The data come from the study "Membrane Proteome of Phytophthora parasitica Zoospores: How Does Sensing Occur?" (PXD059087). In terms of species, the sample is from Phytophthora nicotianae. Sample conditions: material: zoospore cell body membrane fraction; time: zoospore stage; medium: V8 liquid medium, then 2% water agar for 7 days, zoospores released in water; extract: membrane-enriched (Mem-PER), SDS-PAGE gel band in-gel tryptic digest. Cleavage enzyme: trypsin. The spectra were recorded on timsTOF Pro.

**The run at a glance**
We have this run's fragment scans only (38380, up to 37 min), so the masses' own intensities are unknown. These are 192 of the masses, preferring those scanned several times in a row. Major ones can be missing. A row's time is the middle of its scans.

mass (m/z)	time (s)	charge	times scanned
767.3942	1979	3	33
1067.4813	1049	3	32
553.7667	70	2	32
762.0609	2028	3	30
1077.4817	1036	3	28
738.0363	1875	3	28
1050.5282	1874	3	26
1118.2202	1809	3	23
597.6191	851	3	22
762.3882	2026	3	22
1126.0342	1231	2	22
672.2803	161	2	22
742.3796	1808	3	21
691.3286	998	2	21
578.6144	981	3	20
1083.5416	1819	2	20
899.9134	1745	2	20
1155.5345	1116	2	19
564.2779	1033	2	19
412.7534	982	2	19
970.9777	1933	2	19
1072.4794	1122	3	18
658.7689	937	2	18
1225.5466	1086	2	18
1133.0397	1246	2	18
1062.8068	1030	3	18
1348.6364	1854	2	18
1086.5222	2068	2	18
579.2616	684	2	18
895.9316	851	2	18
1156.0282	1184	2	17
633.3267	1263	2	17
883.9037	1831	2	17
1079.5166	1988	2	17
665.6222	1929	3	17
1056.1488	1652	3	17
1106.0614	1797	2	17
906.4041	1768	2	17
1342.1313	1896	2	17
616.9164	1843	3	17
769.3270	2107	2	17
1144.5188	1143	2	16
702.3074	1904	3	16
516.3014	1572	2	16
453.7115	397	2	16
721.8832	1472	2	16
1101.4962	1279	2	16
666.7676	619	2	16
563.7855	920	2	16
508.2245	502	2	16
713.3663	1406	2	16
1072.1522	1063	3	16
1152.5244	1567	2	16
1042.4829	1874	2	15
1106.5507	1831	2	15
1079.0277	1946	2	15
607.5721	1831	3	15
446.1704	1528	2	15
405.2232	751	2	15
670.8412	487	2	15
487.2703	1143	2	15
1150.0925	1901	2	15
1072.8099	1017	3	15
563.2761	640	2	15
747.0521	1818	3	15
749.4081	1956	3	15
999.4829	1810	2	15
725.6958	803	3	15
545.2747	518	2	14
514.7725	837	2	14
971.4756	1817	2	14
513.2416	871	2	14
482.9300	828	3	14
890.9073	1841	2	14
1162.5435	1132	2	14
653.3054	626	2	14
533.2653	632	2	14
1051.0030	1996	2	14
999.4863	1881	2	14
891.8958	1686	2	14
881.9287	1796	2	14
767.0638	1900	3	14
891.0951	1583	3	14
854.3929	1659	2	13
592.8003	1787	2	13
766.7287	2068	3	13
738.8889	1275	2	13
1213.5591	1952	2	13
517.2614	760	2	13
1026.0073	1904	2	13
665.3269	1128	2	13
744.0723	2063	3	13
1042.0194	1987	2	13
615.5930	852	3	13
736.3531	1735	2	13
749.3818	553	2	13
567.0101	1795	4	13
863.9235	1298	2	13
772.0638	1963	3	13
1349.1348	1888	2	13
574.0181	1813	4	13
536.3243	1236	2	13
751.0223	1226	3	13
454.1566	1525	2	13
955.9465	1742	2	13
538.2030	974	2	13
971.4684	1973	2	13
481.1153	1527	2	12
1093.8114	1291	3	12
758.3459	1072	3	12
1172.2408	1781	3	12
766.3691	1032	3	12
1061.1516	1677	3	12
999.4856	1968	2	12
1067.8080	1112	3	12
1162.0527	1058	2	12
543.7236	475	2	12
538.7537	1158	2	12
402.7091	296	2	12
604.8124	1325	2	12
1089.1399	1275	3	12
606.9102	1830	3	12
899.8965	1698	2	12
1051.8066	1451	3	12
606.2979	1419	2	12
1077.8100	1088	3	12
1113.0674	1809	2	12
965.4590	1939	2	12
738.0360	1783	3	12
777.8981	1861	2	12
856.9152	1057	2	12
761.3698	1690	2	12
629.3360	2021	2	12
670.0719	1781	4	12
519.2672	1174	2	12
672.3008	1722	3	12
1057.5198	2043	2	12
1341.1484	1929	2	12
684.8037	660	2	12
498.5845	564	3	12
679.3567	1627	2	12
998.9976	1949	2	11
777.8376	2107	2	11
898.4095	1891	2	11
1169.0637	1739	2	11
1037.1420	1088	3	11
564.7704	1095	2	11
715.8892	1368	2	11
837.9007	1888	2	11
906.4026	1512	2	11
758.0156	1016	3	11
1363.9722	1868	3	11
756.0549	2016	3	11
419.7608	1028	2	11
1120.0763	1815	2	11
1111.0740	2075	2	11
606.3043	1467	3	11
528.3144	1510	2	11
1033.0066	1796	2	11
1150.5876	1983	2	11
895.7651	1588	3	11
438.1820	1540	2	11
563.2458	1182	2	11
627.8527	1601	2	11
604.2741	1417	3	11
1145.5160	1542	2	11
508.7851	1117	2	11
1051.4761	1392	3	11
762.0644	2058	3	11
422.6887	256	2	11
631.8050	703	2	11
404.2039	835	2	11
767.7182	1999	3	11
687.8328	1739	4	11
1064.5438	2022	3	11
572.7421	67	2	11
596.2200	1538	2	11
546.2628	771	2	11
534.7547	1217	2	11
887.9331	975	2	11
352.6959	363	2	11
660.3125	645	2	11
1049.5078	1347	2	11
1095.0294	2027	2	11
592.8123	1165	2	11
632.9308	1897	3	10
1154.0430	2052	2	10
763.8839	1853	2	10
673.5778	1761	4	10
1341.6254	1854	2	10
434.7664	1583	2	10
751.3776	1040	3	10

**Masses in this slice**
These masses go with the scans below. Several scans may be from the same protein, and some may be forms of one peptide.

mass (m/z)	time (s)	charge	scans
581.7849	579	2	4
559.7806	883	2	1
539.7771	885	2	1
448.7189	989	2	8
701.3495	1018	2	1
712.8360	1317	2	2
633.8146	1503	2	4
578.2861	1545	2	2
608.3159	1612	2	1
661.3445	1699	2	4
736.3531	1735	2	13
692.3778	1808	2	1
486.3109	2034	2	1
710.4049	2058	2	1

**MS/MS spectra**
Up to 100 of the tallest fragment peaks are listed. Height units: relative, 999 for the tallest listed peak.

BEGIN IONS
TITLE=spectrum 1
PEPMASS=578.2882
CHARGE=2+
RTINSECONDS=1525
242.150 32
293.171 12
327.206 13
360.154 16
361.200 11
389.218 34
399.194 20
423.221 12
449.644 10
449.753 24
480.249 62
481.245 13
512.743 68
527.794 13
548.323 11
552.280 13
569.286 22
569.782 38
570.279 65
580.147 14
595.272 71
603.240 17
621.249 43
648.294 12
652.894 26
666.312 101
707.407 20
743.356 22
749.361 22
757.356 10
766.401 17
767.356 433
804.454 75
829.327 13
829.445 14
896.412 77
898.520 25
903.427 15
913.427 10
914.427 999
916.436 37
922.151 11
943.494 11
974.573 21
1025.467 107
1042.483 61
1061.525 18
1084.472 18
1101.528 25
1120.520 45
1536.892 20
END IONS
Peptide: LQFTADGEFK - 0.99
From: Myosin motor domain-containing protein (L916_09331, W2J0K3)
Assigned peaks: 914.43 = y8, 767.36 = y7, 666.31 = y6, 896.41 = y8-H2O, 595.27 = y5, 512.74 = y9-H2O(2+), 480.25 = y4, 1042.48 = y9, 389.22 = b3, 242.15 = b2, 569.29 = parent-H2O(2+), 423.22 = y3, 648.29 = y6-H2O

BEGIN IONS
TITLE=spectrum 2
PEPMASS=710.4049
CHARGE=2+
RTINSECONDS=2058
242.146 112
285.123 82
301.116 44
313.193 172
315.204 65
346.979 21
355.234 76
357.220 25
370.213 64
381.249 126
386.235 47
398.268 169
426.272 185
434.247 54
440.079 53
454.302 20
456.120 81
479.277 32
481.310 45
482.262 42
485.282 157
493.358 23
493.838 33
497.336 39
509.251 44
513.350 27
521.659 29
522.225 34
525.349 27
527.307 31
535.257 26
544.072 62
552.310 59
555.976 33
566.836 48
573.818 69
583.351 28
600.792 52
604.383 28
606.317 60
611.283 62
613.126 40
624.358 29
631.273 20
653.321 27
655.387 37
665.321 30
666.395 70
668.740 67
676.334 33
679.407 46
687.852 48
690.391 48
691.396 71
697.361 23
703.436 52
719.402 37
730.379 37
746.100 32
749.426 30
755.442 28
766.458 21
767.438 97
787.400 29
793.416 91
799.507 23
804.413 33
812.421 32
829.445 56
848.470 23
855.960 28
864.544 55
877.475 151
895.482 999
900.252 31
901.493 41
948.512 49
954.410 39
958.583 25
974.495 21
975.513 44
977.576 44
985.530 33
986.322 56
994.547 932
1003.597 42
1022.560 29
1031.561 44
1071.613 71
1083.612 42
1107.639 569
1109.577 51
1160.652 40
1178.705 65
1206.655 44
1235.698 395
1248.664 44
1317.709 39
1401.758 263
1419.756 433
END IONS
Peptide: LAGALVETYLLEK - 0.99
From: Myosin motor domain-containing protein (L916_09331, W2J0K3)
Assigned peaks: 895.48 = y7, 994.55 = y8, 1107.64 = y9, 1235.70 = y11, 426.27 = b5, 313.19 = b4, 877.48 = y7-H2O, 242.15 = b3, 1031.56 = b10, 1160.65 = y10-H2O, 749.43 = y6-NH3, 755.44 = b8, 525.35 = b6

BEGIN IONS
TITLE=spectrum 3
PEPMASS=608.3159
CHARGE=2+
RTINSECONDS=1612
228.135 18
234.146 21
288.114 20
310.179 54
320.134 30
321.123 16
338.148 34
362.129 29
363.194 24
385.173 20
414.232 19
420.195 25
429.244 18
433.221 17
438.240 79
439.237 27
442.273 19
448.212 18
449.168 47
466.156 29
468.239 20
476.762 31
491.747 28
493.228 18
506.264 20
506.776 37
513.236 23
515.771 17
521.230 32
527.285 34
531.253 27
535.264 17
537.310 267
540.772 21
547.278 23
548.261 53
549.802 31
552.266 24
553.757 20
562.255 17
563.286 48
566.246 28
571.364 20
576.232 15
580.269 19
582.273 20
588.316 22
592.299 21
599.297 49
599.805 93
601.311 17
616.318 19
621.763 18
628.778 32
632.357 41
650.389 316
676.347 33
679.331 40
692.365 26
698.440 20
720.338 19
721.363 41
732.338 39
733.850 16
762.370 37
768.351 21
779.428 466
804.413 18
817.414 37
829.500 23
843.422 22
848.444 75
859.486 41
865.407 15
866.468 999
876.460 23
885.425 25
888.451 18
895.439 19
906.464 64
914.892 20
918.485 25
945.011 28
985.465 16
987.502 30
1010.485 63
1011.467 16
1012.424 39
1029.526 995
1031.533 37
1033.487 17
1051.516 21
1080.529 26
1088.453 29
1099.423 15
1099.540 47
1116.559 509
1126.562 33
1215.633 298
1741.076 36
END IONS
Peptide: VSYSELVGAYK - 0.99
From: Myosin motor domain-containing protein (L916_09331, W2J0K3)
Assigned peaks: 866.47 = y8, 1029.53 = y9, 1116.56 = y10, 779.43 = y7, 650.39 = y6, 1215.63 = parent, 537.31 = y5, 599.81 = parent-NH3(2+), 438.24 = y4, 848.44 = y8-H2O, 906.46 = b9, 310.18 = y2, 1099.54 = y10-NH3, 679.33 = b6, 817.41 = b8-H2O, 566.25 = b5, 1051.52 = b10-H2O, 506.26 = y9-H2O(2+), 493.23 = YSEL internal, 888.45 = b9-H2O, 228.14 = VGA internal

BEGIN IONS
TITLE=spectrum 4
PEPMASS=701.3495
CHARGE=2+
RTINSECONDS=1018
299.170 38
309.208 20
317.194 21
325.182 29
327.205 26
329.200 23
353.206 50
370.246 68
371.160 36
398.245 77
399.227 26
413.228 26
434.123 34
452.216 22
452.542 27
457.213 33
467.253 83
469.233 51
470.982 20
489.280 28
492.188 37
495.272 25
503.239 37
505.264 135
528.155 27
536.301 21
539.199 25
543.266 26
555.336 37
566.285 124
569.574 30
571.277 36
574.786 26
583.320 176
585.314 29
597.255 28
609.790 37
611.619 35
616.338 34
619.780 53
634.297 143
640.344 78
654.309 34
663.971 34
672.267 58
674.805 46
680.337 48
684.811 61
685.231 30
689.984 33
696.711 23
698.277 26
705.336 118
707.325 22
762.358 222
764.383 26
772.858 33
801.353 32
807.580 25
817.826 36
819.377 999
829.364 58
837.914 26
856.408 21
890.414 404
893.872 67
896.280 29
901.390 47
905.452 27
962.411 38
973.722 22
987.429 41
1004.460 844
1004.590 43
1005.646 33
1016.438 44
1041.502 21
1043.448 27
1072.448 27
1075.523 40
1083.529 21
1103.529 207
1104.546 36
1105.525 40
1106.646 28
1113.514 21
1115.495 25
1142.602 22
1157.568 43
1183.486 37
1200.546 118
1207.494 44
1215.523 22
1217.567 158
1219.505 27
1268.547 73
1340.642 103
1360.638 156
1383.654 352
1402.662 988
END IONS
Peptide: ALNVNAGGAEGMAAR - 0.99
From: Myosin motor domain-containing protein (L916_09331, W2J0K3)
Assigned peaks: 819.38 = y9, 1004.46 = y11, 890.41 = y10, 762.36 = y8, 1103.53 = y12, 583.32 = b6, 1217.57 = y13, 634.30 = y6, 505.26 = y5, 566.29 = b6-NH3, 705.34 = y7, 1200.55 = y13-NH3, 640.34 = b7, 398.25 = b4, 370.25 = a4, 680.34 = b8-NH3, 987.43 = y11-NH3, 299.17 = b3, 543.27 = y12-H2O(2+), 327.21 = LNV internal, 317.19 = y3

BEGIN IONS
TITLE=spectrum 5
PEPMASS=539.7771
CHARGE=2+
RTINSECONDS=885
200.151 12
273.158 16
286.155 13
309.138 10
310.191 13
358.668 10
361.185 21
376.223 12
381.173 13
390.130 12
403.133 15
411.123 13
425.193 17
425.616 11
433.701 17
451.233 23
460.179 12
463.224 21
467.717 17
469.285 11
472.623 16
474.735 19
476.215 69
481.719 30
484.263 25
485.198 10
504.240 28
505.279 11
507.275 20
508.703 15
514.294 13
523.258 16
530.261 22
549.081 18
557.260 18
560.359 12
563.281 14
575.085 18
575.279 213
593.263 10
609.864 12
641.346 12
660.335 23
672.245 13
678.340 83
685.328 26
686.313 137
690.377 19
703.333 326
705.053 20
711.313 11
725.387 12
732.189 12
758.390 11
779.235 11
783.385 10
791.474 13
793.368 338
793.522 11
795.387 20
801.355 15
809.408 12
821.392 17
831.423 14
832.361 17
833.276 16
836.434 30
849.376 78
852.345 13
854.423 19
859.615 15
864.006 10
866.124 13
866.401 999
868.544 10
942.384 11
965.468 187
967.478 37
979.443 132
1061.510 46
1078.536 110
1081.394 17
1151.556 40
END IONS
Peptide: LVYQVDGER - 0.99
From: Myosin motor domain-containing protein (L916_09331, W2J0K3)
Assigned peaks: 866.40 = y7, 703.33 = y6, 575.28 = y5, 965.47 = y8, 686.31 = y6-NH3, 849.38 = y7-NH3, 476.22 = y4, 685.33 = y6-H2O, 361.19 = y3, 557.26 = y5-H2O, 433.70 = y7(2+), 425.19 = y7-NH3(2+), 286.16 = y2-H2O, 376.22 = b3

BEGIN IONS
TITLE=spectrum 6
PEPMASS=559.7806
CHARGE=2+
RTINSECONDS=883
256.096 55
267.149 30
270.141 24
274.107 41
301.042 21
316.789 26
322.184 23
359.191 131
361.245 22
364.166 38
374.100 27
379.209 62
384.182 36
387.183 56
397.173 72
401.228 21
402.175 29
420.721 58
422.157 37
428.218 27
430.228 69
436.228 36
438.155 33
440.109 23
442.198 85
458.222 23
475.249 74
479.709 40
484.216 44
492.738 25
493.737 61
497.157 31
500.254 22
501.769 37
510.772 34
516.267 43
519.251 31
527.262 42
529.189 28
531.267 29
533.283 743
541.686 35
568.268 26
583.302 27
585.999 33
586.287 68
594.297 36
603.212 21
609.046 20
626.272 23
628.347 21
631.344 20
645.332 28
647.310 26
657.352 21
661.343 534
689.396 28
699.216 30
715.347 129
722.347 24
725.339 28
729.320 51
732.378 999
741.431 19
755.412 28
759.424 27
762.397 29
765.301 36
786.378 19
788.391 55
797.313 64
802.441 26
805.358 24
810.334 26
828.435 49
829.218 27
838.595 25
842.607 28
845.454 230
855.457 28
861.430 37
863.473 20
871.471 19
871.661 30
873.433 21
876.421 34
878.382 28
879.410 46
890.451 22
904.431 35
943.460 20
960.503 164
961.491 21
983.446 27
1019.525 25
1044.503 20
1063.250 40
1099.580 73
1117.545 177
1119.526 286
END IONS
Peptide: ASDIAQPGGFR - 0.98
From: Amino Acid/Auxin Permease (AAAP) Family (AM587_10004876, A0A0W8CGD4)
Assigned peaks: 732.38 = y7, 533.28 = y5, 661.34 = y6, 845.45 = y8, 960.50 = y9, 359.19 = a4, 715.35 = y7-NH3, 430.23 = a5, 586.29 = b6, 379.21 = y3, 387.18 = b4, 256.10 = b3-H2O, 828.44 = y8-NH3, 274.11 = b3, 436.23 = y4, 267.15 = y5(2+), 568.27 = b6-H2O, 722.35 = b8-H2O, 458.22 = b5, 322.18 = y2, 943.46 = y9-NH3

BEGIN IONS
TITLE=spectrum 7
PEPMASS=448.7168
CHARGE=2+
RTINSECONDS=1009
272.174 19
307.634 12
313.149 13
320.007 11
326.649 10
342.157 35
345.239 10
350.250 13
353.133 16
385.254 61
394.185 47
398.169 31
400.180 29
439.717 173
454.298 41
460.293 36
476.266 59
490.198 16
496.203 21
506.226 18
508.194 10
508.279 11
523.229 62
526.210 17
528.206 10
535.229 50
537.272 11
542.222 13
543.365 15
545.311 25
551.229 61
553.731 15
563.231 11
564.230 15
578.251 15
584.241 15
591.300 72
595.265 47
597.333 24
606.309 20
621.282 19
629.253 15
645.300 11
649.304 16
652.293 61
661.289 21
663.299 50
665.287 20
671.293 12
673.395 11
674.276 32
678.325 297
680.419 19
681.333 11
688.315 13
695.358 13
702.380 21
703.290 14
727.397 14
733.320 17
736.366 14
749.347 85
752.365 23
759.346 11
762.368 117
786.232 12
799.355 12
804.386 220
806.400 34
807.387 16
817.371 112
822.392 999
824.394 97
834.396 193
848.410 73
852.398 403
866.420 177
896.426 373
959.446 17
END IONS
Peptide: not identified

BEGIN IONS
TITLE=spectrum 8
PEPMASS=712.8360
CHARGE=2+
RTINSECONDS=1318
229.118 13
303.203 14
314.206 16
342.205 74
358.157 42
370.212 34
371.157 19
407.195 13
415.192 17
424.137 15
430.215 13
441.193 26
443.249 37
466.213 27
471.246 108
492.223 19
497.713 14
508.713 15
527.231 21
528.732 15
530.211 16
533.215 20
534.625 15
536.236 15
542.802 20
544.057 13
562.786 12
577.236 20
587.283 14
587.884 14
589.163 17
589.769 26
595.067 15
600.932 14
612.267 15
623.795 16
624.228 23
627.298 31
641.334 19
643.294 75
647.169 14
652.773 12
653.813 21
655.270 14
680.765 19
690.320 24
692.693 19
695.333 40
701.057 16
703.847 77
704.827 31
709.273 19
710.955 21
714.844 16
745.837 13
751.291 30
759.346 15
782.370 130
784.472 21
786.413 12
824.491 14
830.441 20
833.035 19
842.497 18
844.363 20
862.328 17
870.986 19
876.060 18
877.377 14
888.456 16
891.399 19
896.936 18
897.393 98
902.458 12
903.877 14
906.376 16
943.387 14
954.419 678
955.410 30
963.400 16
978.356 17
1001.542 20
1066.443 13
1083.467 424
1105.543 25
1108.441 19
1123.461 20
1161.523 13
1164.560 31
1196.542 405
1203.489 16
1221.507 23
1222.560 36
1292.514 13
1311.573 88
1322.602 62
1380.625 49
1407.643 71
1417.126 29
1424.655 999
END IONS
Peptide: LDLEGDSNDYVGK - 0.99
From: glutamate synthase (ferredoxin) (L914_12701, W2ILR6)
Assigned peaks: 1424.66 = parent, 954.42 = y9, 1083.47 = y10, 1196.54 = y11, 782.37 = y7, 471.25 = b4, 897.39 = y8, 1311.57 = y12, 643.29 = b6, 342.21 = b3, 695.33 = y6, 443.25 = a4, 589.77 = y11-H2O(2+), 844.36 = b8, 314.21 = a3, 303.20 = y3, 1066.44 = y10-NH3, 229.12 = b2

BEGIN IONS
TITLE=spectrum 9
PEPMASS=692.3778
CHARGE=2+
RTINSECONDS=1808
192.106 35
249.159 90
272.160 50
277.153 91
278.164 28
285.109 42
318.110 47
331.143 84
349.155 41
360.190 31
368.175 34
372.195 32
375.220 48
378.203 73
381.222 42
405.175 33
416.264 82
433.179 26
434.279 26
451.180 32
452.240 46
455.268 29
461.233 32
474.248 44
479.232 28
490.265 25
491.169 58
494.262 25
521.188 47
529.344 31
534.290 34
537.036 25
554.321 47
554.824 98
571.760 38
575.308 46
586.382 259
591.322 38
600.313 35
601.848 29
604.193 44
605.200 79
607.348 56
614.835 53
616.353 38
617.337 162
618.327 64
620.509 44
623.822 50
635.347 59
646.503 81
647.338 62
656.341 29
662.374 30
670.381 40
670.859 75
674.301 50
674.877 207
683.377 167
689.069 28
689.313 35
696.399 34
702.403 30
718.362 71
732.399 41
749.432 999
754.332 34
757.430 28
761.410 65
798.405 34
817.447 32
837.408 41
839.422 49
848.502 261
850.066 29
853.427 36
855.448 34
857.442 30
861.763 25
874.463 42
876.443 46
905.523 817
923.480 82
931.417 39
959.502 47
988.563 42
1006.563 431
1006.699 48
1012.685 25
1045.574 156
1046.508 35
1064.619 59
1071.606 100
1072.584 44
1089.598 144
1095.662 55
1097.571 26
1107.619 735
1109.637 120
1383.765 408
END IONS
Peptide: LYTTGVYGIQIR - 0.90
From: Myosin motor domain-containing protein (L916_09331, W2J0K3)
Assigned peaks: 749.43 = y6, 905.52 = y8, 1107.62 = y10, 1006.56 = y9, 1383.77 = parent, 848.50 = y7, 683.38 = parent-H2O(2+), 617.34 = b6-H2O, 277.15 = b2, 249.16 = a2, 416.26 = y3, 378.20 = b3, 635.35 = b6, 607.35 = a6, 375.22 = y6(2+), 988.56 = y9-H2O, 732.40 = y6-NH3, 798.41 = b7, 360.19 = b3-H2O, 529.34 = y4

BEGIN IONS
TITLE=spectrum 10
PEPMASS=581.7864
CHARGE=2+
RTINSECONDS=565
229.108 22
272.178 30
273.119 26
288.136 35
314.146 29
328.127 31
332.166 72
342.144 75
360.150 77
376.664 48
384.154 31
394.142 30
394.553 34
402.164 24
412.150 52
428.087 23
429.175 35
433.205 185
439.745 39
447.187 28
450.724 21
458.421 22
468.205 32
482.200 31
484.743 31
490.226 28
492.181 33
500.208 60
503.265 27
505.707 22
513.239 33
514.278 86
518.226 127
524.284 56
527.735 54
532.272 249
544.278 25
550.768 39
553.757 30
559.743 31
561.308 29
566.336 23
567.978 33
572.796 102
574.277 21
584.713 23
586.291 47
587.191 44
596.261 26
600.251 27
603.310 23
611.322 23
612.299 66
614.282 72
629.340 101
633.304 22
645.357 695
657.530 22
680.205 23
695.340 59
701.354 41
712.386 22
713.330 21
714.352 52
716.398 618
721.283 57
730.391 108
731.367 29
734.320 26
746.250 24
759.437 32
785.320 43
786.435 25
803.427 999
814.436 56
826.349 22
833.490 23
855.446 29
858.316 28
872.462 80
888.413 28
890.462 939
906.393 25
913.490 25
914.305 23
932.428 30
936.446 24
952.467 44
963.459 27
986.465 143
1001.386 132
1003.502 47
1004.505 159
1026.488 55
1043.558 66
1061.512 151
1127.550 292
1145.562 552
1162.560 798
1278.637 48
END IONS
Peptide: TGNSSAIVEER - 0.99
From: Myosin motor domain-containing protein (L916_09331, W2J0K3)
Assigned peaks: 803.43 = y7, 890.46 = y8, 645.36 = y5, 716.40 = y6, 532.27 = y4, 433.21 = y3, 1004.51 = y9, 1061.51 = y10, 518.23 = b6, 872.46 = y8-H2O, 360.15 = b4, 342.14 = b4-H2O, 614.28 = b7-NH3, 500.21 = b6-H2O, 429.18 = b5-H2O, 447.19 = b5, 490.23 = a6, 273.12 = b3

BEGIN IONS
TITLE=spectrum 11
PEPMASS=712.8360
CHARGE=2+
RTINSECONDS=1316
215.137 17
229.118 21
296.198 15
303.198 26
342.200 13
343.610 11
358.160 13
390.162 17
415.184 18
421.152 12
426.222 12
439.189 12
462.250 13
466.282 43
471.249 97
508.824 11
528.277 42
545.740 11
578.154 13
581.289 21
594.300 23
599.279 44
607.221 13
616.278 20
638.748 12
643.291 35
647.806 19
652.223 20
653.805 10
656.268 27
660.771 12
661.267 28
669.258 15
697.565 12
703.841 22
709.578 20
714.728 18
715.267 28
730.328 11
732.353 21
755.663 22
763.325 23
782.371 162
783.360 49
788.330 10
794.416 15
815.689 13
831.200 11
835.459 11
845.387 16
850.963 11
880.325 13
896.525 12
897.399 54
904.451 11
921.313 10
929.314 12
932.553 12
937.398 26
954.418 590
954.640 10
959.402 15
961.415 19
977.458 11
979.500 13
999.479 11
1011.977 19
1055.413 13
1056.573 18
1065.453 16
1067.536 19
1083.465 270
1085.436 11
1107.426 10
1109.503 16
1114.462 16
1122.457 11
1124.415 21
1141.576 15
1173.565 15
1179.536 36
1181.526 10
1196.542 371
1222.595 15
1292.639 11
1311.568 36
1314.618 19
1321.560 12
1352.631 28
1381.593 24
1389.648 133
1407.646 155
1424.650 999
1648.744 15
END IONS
Same precursor as scan 8 and at about the same time. Recurring here: scan 8's b6, y3, y7, y8, y9, y10, y11 and y12.
Peptide: LDLEGDSNDYVGK - 0.99
From: glutamate synthase (ferredoxin) (L914_12701, W2ILR6)
Assigned peaks: 1424.65 = parent, 954.42 = y9, 1196.54 = y11, 1083.47 = y10, 782.37 = y7, 471.25 = b4, 897.40 = y8, 1311.57 = y12, 1179.54 = y11-NH3, 643.29 = b6, 937.40 = y9-NH3, 303.20 = y3, 229.12 = b2, 581.29 = y5, 415.18 = DLEG internal, 1065.45 = y10-H2O, 959.40 = b9, 342.20 = b3, 358.16 = DLE internal, 1122.46 = b10, 730.33 = b7

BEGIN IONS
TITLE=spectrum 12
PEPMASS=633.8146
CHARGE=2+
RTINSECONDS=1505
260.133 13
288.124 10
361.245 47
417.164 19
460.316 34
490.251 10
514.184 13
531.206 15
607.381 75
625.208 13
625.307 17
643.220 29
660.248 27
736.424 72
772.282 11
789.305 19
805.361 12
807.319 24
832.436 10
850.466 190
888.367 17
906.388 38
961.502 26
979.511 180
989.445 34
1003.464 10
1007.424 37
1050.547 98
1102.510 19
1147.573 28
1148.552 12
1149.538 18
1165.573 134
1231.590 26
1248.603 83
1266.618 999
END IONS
Peptide: not identified

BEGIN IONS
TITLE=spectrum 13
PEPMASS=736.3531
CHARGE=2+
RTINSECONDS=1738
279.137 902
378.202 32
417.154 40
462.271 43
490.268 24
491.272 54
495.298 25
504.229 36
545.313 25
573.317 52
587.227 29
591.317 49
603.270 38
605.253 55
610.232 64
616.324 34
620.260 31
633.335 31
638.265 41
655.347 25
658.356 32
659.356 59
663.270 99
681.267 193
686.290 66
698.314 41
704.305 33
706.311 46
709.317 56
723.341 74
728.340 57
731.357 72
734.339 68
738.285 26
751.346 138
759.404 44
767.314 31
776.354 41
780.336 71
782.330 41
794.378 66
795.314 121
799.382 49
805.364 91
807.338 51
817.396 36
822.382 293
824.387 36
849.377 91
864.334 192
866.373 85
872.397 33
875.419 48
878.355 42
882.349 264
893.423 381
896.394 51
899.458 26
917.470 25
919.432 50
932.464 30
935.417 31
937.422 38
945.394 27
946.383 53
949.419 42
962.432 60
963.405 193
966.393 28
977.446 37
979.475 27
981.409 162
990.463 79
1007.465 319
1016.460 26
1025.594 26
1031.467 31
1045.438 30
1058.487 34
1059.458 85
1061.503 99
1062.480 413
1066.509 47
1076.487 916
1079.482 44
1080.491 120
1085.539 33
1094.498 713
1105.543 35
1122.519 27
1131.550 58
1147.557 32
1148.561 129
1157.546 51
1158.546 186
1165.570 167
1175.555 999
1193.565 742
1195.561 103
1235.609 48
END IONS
Peptide: no peptide assigned

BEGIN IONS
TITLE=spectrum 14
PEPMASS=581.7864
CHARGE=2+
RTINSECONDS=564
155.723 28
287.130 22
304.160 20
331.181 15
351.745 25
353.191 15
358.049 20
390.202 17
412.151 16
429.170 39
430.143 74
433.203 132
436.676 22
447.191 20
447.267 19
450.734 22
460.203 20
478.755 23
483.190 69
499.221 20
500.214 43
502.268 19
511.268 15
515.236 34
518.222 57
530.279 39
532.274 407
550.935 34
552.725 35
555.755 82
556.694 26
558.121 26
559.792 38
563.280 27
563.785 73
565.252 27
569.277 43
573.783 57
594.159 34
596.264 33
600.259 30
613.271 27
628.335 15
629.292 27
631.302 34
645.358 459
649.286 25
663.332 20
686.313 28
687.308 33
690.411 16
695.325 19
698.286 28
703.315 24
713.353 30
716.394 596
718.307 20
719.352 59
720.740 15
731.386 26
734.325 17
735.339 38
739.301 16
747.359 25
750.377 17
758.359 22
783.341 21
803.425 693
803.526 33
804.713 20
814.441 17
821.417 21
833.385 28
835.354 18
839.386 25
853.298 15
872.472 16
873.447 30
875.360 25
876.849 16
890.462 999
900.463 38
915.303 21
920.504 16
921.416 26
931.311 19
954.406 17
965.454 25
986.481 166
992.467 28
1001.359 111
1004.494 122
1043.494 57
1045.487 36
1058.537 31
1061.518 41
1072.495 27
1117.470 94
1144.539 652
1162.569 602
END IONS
Same precursor as scan 10 and at about the same time. The peaks in common include scan 10's y3, y4, y5, y6, y7, y8, y9 and y10.
Peptide: TGNSSAIVEER - 0.99
From: Myosin motor domain-containing protein (L916_09331, W2J0K3)
Assigned peaks: 890.46 = y8, 803.43 = y7, 1162.57 = parent, 716.39 = y6, 645.36 = y5, 532.27 = y4, 986.48 = y9-H2O, 433.20 = y3, 1004.49 = y9, 518.22 = b6, 1043.49 = y10-H2O, 500.21 = b6-H2O, 1061.52 = y10, 429.17 = b5-H2O, 515.24 = y4-NH3, 631.30 = b7, 713.35 = b8-NH3, 873.45 = y8-NH3, 287.13 = y2-NH3, 304.16 = y2, 447.19 = b5, 628.34 = y5-NH3

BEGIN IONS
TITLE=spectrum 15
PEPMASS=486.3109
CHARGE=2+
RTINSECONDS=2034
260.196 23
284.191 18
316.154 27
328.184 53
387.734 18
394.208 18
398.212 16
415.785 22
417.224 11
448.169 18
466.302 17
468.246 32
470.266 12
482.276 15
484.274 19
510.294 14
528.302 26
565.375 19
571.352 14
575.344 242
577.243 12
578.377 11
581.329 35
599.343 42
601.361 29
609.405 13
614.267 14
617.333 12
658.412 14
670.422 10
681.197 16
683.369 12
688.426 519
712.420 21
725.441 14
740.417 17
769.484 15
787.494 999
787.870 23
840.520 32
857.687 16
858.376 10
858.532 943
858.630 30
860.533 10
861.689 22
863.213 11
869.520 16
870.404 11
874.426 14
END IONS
Peptide: IAVLDSILK - 0.99
From: Myosin motor domain-containing protein (L916_09331, W2J0K3)
Assigned peaks: 787.49 = y7, 858.53 = y8, 688.43 = y6, 575.34 = y5, 599.34 = b6, 581.33 = b6-H2O, 840.52 = y8-H2O, 316.15 = LDS internal, 260.20 = y2, 712.42 = b7, 769.48 = y7-H2O, 670.42 = y6-H2O

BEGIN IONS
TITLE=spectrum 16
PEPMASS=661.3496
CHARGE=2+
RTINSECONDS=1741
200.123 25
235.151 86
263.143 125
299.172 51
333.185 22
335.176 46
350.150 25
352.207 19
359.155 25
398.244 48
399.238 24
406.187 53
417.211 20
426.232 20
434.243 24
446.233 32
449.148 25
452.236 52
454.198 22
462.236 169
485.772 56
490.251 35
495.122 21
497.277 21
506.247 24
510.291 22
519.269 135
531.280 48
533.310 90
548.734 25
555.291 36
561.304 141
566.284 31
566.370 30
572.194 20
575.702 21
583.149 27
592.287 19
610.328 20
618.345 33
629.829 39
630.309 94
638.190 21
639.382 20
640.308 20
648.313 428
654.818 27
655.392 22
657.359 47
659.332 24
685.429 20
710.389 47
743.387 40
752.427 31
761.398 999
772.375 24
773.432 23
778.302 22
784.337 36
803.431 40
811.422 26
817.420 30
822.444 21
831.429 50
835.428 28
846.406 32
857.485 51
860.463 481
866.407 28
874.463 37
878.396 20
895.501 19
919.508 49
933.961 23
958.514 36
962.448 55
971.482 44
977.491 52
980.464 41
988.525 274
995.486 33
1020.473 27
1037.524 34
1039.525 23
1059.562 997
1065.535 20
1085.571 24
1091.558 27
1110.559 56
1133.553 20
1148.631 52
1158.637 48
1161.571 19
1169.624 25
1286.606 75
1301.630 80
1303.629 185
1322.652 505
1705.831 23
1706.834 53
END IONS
Peptide: YVAQVLELC[+57.0215]AR - 0.99
From: Myosin motor domain-containing protein (L916_09331, W2J0K3)
Assigned peaks: 761.40 = y6, 1059.56 = y9, 860.46 = y7, 648.31 = y5, 988.53 = y8, 462.24 = b4, 561.30 = b5, 519.27 = y4, 630.31 = y5-H2O, 533.31 = a5, 406.19 = y3, 299.17 = VAQ internal, 1158.64 = y10, 657.36 = b6-NH3, 803.43 = b7, 743.39 = y6-H2O, 434.24 = a4

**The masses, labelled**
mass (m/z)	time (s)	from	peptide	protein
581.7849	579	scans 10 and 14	TGNSSAIVEER	Myosin motor domain-containing protein (W2J0K3)
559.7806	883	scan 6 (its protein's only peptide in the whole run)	ASDIAQPGGFR	Amino Acid/Auxin Permease (AAAP) Family (A0A0W8CGD4) (rests on one peptide)
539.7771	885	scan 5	LVYQVDGER	Myosin motor domain-containing protein (W2J0K3)
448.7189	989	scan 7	unlabelled	-
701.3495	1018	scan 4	ALNVNAGGAEGMAAR	Myosin motor domain-containing protein (W2J0K3)
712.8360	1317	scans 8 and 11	LDLEGDSNDYVGK	glutamate synthase (ferredoxin) (W2ILR6)
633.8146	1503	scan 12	unlabelled	-
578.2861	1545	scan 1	LQFTADGEFK	Myosin motor domain-containing protein (W2J0K3)
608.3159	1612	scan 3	VSYSELVGAYK	Myosin motor domain-containing protein (W2J0K3)
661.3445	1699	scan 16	YVAQVLELC[+57.0215]AR	Myosin motor domain-containing protein (W2J0K3)
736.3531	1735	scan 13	unlabelled	-
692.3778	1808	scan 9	LYTTGVYGIQIR	Myosin motor domain-containing protein (W2J0K3)
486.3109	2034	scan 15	IAVLDSILK	Myosin motor domain-containing protein (W2J0K3)
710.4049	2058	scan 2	LAGALVETYLLEK	Myosin motor domain-containing protein (W2J0K3)

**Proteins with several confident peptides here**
- Scans 1, 2, 3, 4, 5, 9, 10, 14, 15 and 16: 9 peptides of Myosin motor domain-containing protein (L916_09331, W2J0K3). These scans cover residues 254-276, 279-287, 713-723, 771-779, 1088-1099, 1256-1266, 1273-1283 and 1327-1341 of its 1474 residues.